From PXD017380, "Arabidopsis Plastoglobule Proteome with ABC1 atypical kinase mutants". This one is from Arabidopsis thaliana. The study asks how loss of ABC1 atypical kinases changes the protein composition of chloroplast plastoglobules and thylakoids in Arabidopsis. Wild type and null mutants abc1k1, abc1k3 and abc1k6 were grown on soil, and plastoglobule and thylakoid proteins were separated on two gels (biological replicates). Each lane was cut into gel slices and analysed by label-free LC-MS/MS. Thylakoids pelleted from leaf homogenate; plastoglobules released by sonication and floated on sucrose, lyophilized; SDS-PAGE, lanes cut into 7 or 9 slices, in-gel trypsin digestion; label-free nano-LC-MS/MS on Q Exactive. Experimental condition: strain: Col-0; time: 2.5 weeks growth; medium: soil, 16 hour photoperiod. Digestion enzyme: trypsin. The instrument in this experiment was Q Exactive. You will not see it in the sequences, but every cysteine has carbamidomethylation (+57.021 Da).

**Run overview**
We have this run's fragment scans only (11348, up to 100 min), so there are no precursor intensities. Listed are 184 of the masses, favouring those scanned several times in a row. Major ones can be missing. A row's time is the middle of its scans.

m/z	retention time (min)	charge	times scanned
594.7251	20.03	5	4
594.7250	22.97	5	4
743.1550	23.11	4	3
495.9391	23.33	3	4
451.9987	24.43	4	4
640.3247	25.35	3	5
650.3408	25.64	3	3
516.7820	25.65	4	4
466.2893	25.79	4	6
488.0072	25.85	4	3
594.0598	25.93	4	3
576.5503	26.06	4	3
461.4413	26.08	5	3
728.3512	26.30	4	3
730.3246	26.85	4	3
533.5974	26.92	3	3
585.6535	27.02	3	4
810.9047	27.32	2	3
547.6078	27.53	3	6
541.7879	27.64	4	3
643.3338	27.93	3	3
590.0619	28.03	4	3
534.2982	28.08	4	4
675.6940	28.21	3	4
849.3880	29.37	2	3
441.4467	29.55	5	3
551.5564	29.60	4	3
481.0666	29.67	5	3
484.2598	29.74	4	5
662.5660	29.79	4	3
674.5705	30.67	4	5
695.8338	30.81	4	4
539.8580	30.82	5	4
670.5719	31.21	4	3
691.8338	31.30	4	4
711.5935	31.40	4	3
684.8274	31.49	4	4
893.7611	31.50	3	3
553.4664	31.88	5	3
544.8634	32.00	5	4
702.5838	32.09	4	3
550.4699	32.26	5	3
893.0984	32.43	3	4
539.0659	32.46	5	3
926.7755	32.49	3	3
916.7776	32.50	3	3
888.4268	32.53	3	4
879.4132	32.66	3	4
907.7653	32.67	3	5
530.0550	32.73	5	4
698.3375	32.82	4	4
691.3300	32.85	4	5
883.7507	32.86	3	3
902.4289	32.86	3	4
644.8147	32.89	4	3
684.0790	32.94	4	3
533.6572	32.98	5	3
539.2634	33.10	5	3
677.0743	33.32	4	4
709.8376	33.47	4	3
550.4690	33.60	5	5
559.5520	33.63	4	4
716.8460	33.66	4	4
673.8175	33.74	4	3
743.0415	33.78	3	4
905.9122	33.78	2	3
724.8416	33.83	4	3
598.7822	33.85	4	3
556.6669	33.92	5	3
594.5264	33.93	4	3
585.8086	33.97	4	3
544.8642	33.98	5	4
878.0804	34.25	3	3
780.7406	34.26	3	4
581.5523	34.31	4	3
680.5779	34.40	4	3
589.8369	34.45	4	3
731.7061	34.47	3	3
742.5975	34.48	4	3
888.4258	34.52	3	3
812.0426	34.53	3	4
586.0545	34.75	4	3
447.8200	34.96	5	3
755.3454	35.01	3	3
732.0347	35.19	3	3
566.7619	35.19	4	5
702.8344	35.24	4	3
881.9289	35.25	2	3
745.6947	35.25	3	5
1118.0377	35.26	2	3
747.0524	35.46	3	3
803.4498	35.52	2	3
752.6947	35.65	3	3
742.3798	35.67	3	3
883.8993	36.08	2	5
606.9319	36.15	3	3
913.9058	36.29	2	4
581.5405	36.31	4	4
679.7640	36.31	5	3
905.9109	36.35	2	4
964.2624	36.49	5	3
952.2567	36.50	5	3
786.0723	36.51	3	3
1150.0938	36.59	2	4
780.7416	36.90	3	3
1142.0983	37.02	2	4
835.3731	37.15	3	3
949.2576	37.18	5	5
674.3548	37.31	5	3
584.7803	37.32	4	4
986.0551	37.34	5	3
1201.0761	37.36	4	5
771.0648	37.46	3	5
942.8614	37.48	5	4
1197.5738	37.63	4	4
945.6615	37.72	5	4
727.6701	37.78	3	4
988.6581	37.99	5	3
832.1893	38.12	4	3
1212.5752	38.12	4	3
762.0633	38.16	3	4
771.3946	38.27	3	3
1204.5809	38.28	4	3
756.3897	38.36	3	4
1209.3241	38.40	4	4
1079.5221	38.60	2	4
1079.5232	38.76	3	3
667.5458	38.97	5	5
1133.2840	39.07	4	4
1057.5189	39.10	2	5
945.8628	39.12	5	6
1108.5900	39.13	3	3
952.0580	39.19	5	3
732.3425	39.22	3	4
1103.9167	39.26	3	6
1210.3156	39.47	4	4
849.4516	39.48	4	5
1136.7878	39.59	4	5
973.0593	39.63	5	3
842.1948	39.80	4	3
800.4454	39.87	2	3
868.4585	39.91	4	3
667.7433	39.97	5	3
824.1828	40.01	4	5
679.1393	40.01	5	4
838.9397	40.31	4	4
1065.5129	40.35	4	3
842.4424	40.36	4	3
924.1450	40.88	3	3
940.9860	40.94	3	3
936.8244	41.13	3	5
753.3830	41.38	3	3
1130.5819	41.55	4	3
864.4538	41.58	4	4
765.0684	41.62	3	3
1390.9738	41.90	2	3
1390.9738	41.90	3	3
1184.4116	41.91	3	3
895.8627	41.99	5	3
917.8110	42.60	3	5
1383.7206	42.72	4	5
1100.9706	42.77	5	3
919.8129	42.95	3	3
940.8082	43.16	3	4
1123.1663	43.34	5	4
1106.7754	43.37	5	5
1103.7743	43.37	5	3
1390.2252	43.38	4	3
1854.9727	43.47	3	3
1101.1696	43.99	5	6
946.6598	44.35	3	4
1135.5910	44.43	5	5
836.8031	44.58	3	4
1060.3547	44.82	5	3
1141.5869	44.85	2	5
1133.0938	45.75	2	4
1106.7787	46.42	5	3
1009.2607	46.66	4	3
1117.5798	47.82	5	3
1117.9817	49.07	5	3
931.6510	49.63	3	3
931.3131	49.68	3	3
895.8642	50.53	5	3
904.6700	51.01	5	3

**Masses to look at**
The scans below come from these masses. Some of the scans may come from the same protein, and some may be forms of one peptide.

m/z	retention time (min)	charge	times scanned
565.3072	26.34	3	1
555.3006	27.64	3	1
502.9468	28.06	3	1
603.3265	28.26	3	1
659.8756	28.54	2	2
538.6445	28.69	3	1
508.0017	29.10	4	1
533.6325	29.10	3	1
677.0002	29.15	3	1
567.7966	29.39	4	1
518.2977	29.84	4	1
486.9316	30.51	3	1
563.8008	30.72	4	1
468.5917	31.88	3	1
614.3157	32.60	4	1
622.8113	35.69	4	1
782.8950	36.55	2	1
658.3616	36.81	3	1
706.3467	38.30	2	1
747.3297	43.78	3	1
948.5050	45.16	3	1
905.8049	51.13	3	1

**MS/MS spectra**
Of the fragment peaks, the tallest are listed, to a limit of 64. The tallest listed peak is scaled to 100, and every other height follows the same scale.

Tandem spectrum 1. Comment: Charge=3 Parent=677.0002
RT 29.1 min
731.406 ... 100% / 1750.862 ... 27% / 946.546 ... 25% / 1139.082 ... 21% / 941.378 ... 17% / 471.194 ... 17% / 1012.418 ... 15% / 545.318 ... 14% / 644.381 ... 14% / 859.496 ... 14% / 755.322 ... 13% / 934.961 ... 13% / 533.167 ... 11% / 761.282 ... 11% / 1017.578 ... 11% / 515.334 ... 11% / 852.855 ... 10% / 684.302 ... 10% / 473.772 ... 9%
Assignment: CSDAHAIADAASKSEINLR
Confidence: almost certain
Peak annotations:
471.194,b9^2
473.772,y8^2
515.334,y4
644.381,y5
684.302,b14-18^2
731.406,y6
755.322,b7
859.496,y7
934.961,y18^2
941.378,b9
946.546,y8
1012.418,b10
1017.578,y9

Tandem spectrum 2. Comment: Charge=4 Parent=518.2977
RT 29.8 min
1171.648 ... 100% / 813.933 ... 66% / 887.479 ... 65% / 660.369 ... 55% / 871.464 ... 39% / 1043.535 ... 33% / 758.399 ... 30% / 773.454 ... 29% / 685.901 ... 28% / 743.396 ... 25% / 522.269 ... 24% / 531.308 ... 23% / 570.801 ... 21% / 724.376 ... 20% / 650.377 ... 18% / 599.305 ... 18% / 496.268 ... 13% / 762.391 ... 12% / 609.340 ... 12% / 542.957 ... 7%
Assignment: IITVGTDAKGNINIEEVRK
Confidence: highly likely
Peak annotations:
650.377,y11^2
660.369,y5
685.901,y12^2
743.396,y13^2
773.454,y6
813.933,y15-17^2
887.479,y7
1171.648,y10

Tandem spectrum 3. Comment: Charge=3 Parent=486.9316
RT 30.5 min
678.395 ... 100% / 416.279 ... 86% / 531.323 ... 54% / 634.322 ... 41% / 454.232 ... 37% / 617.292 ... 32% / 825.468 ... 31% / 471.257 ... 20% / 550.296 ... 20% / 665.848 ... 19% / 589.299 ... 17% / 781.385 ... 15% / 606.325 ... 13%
Assignment: KVENYFFDIRK
Confidence: almost certain
Peak annotations:
454.232,b4-17
471.257,b4
531.323,y4
606.325,a5
617.292,b5-17
634.322,b5
665.848,y10^2
678.395,y5
781.385,b6
825.468,y6

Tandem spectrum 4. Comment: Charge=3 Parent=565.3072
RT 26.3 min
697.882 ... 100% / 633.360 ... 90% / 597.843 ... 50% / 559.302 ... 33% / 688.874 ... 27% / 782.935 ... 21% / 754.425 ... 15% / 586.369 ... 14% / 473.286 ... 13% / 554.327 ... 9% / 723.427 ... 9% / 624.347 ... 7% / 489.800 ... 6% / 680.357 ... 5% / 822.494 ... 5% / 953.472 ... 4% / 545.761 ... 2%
Assignment: EGLEASERVHIAQVR
Confidence: almost certain
Peak annotations:
473.286,y4
489.800,y8^2
554.327,y9^2
559.302,p-18^3
586.369,y5
597.843,y10^2
624.347,y11-18^2
633.360,y11^2
688.874,y12-18^2
697.882,y12^2
723.427,y6
754.425,y13^2
782.935,y14^2
822.494,y7
953.472,b9-18

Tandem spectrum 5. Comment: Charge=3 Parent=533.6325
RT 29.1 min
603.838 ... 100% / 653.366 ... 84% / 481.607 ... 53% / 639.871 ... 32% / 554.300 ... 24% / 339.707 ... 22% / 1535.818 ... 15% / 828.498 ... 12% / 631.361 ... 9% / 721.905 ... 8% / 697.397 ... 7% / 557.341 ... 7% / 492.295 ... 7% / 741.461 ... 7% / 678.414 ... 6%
Assignment: GVHVVTVNDYLARR
Confidence: highly likely
Peak annotations:
339.707,y5^2
492.295,b5
554.300,y9^2
603.838,y10^2
653.366,y11^2
678.414,y5
721.905,y12^2

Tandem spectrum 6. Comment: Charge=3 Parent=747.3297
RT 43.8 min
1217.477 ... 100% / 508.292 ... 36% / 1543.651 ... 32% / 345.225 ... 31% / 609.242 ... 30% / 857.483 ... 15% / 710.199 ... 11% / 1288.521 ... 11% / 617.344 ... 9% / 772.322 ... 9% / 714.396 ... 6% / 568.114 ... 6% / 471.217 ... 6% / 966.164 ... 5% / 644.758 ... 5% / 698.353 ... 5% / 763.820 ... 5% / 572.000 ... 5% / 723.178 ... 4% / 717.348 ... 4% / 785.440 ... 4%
Assignment: none found

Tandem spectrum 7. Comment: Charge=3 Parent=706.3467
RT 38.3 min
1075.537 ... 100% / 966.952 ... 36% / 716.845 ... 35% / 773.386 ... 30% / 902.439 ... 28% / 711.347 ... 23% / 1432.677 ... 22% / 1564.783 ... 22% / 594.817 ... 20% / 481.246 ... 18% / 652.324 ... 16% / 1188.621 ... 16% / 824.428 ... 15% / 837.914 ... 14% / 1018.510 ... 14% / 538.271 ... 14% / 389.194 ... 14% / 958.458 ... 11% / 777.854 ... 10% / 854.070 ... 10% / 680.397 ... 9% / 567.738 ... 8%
Assignment: ALEEEIEDIGGHLNAYTSR
Confidence: almost certain
Peak annotations:
481.246,y8^2
538.271,y10^2
594.817,y11^2
652.324,y12^2
711.347,y6
716.845,y13^2
773.386,y14^2
824.428,y7
837.914,y15^2
902.439,y16^2
966.952,y17^2
1018.510,y9
1075.537,y10
1188.621,y11
1432.677,y13

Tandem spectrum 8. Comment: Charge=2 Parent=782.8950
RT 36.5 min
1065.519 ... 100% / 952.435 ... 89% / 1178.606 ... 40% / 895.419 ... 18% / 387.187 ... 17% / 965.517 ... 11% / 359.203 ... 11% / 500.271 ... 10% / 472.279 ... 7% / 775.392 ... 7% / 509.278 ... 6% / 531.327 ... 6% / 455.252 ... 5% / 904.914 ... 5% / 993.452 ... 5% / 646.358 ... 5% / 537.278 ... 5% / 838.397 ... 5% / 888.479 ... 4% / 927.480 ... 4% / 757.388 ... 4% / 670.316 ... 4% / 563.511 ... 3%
Assignment: GTDIILGGNAEFMAR
Confidence: highly likely
Peak annotations:
387.187,b4
472.279,a5
500.271,b5
838.397,y7
895.419,y8
952.435,y9
1065.519,y10
1178.606,y11

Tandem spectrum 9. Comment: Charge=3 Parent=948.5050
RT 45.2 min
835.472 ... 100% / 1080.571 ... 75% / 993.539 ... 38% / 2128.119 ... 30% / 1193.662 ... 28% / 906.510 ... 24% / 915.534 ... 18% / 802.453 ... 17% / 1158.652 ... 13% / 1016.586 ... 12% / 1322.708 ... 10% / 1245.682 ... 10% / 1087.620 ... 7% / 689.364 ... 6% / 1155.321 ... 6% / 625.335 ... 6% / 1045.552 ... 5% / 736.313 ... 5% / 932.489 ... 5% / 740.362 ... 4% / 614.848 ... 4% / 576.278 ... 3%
Assignment: KDFGQILITAASFEELSSAPISYISR
Confidence: almost certain
Peak annotations:
576.278,b5
625.335,y5
689.364,b6
802.453,b7
835.472,y7
906.510,y8
915.534,b8
993.539,y9
1016.586,b9
1080.571,y10
1087.620,b10
1158.652,b11
1193.662,y11
1245.682,b12
1322.708,y12

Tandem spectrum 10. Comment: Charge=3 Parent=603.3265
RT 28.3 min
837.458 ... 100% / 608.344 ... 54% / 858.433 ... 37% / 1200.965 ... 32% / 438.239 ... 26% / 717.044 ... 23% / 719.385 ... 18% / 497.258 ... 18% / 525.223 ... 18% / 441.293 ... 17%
Assignment: SKVAASEAGGITQGIGAYK
Confidence: about even
Peak annotations:
438.239,y4
608.344,y6
719.385,y7-17
837.458,y8
858.433,b10

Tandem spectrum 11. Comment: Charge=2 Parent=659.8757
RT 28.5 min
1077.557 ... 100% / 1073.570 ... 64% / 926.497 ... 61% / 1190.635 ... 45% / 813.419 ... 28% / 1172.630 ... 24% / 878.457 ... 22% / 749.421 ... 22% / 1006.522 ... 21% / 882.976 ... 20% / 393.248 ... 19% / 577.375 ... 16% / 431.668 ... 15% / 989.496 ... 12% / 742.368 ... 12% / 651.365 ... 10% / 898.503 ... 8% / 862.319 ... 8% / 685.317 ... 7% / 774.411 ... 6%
Assignment: KLAQEGDALFVK
Confidence: almost certain
Peak annotations:
393.248,y3
577.375,y5
651.365,p-17^2
742.368,b7
749.421,y7
813.419,b8
878.457,y8
898.503,a9
926.497,b9
989.496,y9-17
1006.522,y9
1073.570,b10
1077.557,y10
1172.630,b11
1190.635,y11

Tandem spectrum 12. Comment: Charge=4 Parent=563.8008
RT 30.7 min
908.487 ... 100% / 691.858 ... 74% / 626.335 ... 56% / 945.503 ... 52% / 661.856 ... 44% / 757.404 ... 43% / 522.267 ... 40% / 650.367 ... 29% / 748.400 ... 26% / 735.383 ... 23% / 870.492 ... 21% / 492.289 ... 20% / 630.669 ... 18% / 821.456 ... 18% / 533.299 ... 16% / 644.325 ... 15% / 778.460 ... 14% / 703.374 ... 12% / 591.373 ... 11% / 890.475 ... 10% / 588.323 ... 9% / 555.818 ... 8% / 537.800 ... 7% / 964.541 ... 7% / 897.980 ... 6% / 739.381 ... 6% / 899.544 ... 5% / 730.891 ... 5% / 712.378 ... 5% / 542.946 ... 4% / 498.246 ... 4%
Assignment: GAPHPPSLLMADTWKKPYSR
Confidence: almost certain
Peak annotations:
522.267,y4
533.299,y8^2
626.335,y10^2
630.669,y16^3
644.325,b7
650.367,y5
691.858,y11^2
739.381,b8-18
748.400,y12^2
757.404,b8
778.460,y6
870.492,b9
945.503,y16^2
964.541,y7

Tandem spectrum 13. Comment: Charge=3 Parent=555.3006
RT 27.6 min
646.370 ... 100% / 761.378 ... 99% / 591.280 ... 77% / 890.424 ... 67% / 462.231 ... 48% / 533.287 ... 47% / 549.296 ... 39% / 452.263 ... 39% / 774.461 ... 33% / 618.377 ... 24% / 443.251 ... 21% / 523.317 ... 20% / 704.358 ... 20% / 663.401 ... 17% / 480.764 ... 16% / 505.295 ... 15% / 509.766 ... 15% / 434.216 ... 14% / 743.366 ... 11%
Assignment: YRNVIKEGLEASER
Confidence: almost certain
Peak annotations:
434.216,b3
443.251,b7-18^2
452.263,b7^2
462.231,y4
480.764,b8^2
509.766,y9^2
533.287,b4
549.296,p-18^3
591.280,y5
618.377,a5
646.370,b5
704.358,y6
743.366,y7-18
761.378,y7
774.461,b6
890.424,y8

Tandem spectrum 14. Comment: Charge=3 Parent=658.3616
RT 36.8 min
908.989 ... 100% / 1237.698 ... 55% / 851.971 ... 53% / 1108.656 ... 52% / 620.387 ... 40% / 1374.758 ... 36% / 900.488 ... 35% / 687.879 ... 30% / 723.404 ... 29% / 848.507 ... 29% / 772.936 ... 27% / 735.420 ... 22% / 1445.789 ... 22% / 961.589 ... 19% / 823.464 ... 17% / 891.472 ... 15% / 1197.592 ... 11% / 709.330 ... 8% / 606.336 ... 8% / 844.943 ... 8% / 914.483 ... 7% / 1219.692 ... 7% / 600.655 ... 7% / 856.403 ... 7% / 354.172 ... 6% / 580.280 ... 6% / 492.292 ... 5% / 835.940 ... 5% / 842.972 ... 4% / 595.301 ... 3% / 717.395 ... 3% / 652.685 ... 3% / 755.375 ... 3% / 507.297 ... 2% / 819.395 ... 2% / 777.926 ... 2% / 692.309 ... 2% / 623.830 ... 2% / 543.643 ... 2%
Assignment: GVNGTVAHEFIIDLRGFK
Confidence: almost certain
Peak annotations:
507.297,y4
620.387,y5
652.685,p-17^3
687.879,y11^2
717.395,y6-18
723.404,y12^2
735.420,y6
772.936,y13^2
823.464,y14^2
842.972,y15-18^2
848.507,y7
851.971,y15^2
900.488,y16-17^2
908.989,y16^2
961.589,y8
1108.656,y9
1219.692,y10-18
1237.698,y10
1374.758,y11
1445.789,y12

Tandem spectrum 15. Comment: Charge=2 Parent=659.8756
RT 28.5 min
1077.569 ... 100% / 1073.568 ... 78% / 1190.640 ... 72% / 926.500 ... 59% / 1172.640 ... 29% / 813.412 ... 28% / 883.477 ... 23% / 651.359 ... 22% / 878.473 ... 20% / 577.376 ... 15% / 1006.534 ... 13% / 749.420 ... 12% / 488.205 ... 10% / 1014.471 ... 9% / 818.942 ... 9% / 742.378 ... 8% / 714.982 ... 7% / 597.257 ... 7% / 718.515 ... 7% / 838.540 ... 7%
Same precursor as scan 11 and at about the same time. Recurring here: scan 11's b10, b11, y5, y7, y8, y9, y10 and y11.
Assignment: KLAQEGDALFVK
Confidence: almost certain
Peak annotations:
577.376,y5
651.359,p-17^2
742.378,b7
749.420,y7
813.412,b8
878.473,y8
926.500,b9
1006.534,y9
1073.568,b10
1077.569,y10
1172.640,b11
1190.640,y11

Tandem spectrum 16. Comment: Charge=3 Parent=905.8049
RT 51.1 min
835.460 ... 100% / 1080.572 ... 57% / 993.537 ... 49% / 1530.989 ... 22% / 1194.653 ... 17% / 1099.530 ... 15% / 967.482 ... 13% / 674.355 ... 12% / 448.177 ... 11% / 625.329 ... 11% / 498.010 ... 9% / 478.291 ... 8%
Compared with scan 9, this peptide measures about 128.10 Da lighter. Shared peaks include scan 9's y5, y7, y9 and y10. Moved by the same mass: that scan's b5 to 448.177 (b4 here), b7 to 674.355 (b6 here).
Assignment: DFGQILITAASFEELSSAPISYISR
Confidence: highly likely
Peak annotations:
448.177,b4
625.329,y5
674.355,b6
835.460,y7
993.537,y9
1080.572,y10

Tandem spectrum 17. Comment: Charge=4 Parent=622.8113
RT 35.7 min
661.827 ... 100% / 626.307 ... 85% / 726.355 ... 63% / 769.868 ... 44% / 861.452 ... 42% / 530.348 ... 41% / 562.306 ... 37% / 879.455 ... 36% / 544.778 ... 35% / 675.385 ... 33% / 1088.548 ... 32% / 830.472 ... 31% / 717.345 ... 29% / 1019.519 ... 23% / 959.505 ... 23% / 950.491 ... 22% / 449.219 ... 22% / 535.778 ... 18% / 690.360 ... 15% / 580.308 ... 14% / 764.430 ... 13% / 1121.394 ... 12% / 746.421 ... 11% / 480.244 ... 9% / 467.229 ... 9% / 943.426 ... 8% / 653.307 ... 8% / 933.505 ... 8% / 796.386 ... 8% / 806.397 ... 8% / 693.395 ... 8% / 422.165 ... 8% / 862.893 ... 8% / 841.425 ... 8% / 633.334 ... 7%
Assignment: ELSHLLADASEAYEEYHGAVRK
Confidence: almost certain
Peak annotations:
449.219,b4-18
467.229,b4
530.348,y5
535.778,y9-18^2
544.778,y9^2
562.306,b5-18
580.308,b5
626.307,y10^2
653.307,y11-17^2
661.827,y11^2
675.385,b6-18
693.395,b6
717.345,y12-18^2
726.355,y12^2
746.421,b7-18
764.430,b7
769.868,y13^2
796.386,y14-18^2
830.472,y7
861.452,b8-18
862.893,y15^2
879.455,b8
950.491,b9
959.505,y8
1019.519,b10-18
1088.548,y9

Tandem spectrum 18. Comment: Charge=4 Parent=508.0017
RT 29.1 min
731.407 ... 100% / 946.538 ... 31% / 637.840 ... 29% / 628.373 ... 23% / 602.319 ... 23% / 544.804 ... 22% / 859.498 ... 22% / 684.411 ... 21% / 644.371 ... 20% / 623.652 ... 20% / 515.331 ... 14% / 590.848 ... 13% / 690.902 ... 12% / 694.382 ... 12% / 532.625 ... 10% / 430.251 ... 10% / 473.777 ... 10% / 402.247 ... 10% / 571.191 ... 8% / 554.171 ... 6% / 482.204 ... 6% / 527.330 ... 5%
The same neutral mass as scan 1, in a different charge state and at about the same time. Recurring here: that scan's y4, y5, y6, y7, y8 and y8^2.
Assignment: CSDAHAIADAASKSEINLR
Confidence: almost certain
Peak annotations:
402.247,y3
430.251,y7^2
473.777,y8^2
515.331,y4
532.625,y15^3
544.804,y10^2
571.191,b5
602.319,y11^2
623.652,y18^3
637.840,y12^2
644.371,y5
694.382,y13^2
731.407,y6
859.498,y7
946.538,y8

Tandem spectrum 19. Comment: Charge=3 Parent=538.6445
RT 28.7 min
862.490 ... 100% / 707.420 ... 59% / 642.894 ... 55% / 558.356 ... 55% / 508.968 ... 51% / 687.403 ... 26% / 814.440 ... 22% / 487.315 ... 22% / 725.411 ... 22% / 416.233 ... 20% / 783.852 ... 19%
Assignment: AEEKLKDLEAIQVK
Confidence: highly likely
Peak annotations:
487.315,y4
558.356,y5
642.894,y11^2
687.403,y6
707.420,y12^2
725.411,b13-18^2
814.440,b7

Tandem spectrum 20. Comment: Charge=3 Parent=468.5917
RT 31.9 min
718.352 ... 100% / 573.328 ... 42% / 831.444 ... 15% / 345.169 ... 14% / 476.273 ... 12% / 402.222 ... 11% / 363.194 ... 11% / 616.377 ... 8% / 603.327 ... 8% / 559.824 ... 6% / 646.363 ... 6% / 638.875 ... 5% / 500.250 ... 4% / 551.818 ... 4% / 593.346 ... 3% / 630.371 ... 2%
Assignment: AFRVEDLPIESK
Confidence: highly likely
Peak annotations:
363.194,y3
476.273,y4
500.250,int(RVED)
573.328,y5
603.327,b5
718.352,b6
831.444,b7

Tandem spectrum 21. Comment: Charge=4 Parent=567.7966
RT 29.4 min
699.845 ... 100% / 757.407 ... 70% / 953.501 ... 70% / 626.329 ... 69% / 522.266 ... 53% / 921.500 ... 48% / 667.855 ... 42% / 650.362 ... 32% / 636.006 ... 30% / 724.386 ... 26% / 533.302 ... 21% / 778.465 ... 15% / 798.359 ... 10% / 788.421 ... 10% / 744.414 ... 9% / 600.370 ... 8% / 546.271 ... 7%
Relative to scan 12, the neutral mass is about 15.98 Da heavier. Recurring here: scan 12's b8, y4, y5, y6, y8^2 and y10^2. Moved by the same mass, divided by the ion's charge: scan 12's y11^2 to 699.845, y16^2 to 953.501, y16^3 to 636.006.
Assignment: GAPHPPSLLM[+15.9949]ADTWKKPYSR
Confidence: highly likely
Peak annotations:
522.266,y4
533.302,y8^2
626.329,y10^2
636.006,y16^3
650.362,y5
699.845,y11^2
757.407,b8
778.465,y6
921.500,y16-64^2
953.501,y16^2

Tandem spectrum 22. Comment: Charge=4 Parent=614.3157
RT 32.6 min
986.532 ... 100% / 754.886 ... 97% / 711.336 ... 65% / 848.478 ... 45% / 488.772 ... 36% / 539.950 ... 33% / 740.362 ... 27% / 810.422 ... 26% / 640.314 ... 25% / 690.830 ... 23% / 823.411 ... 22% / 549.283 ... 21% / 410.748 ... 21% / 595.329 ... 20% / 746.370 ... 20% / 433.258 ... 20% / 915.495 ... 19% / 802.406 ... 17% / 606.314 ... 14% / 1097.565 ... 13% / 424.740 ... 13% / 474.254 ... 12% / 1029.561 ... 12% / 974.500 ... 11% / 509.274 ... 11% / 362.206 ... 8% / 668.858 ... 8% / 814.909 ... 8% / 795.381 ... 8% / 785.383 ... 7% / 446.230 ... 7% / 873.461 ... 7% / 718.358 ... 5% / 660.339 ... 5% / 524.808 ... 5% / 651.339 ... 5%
Assignment: not identified

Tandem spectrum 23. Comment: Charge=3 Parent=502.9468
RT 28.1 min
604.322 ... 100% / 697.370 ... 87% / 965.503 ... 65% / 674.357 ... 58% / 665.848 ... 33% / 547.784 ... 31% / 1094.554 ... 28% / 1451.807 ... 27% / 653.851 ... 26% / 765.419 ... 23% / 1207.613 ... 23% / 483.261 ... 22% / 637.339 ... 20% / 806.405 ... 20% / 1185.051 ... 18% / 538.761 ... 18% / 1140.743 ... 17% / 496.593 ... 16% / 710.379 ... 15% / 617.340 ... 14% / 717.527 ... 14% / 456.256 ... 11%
Assignment: LSVLEAEKYQQAK
Confidence: almost certain
Peak annotations:
456.256,y4-18
483.261,y8^2
547.784,y9^2
604.322,y10^2
637.339,y5
653.851,y11^2
697.370,y12^2
765.419,y6
965.503,y8
1094.554,y9
1207.613,y10

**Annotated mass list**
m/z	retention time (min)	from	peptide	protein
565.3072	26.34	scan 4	EGLEASERVHIAQVR	TSA1
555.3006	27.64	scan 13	YRNVIKEGLEASER	TSA1
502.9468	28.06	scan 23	LSVLEAEKYQQAK	hypothetical protein (A0A7G2DRC6)
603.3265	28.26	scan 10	SKVAASEAGGITQGIGAYK (uncertain)	At1g17220, if the peptide is right
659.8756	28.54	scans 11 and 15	KLAQEGDALFVK	TSA1
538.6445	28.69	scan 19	AEEKLKDLEAIQVK	hypothetical protein (A0A7G2DRC6)
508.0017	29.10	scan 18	CSDAHAIADAASKSEINLR	GLDP1
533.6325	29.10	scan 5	GVHVVTVNDYLARR	SECA1
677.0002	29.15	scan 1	CSDAHAIADAASKSEINLR	GLDP1
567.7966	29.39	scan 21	GAPHPPSLLM[+15.9949]ADTWKKPYSR	GLDP1 (or a close relative)
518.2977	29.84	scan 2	IITVGTDAKGNINIEEVRK	GLDP1
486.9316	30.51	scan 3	KVENYFFDIRK	SECA1
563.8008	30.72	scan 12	GAPHPPSLLMADTWKKPYSR	GLDP1 (or a close relative)
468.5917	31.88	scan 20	AFRVEDLPIESK	SECA1
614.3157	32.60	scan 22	not assigned	-
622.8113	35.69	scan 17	ELSHLLADASEAYEEYHGAVRK	TSA1
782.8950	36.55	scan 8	GTDIILGGNAEFMAR	SECA1
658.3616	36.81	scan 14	GVNGTVAHEFIIDLRGFK	GLDP1 (or a close relative)
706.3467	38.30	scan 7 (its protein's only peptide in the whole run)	ALEEEIEDIGGHLNAYTSR	MPPbeta (rests on one peptide)
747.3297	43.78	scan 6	not assigned	-
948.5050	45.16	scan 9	KDFGQILITAASFEELSSAPISYISR	TSA1
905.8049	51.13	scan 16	DFGQILITAASFEELSSAPISYISR	TSA1

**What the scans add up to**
- Scans 1, 2, 12, 14, 18 and 21: 4 peptides of Glycine dehydrogenase (decarboxylating) 1, mitochondrial (GLDP1, Q94B78). These scans cover residues 463-481, 685-703, 877-894 and 970-989 of its 1037 residues. 2 of the peptides could also come from a close relative.
- Scans 3, 5, 8 and 20: 4 peptides of Protein translocase subunit SECA1, chloroplastic (SECA1, Q9SYI0). These scans cover residues 199-212, 567-581, 756-767 and 779-789 of its 1022 residues.
- Scans 4, 9, 11, 13, 15, 16 and 17: 6 peptides of TSK-associating protein 1 (TSA1, F4ICX9). These scans cover residues 597-622, 626-646, 670-681 and 709-730 of its 759 residues.
- Scans 19 and 23: 2 peptides of hypothetical protein (AT9943_LOCUS391, A0A7G2DRC6). These scans cover residues 255-268 and 511-523 of its 922 residues.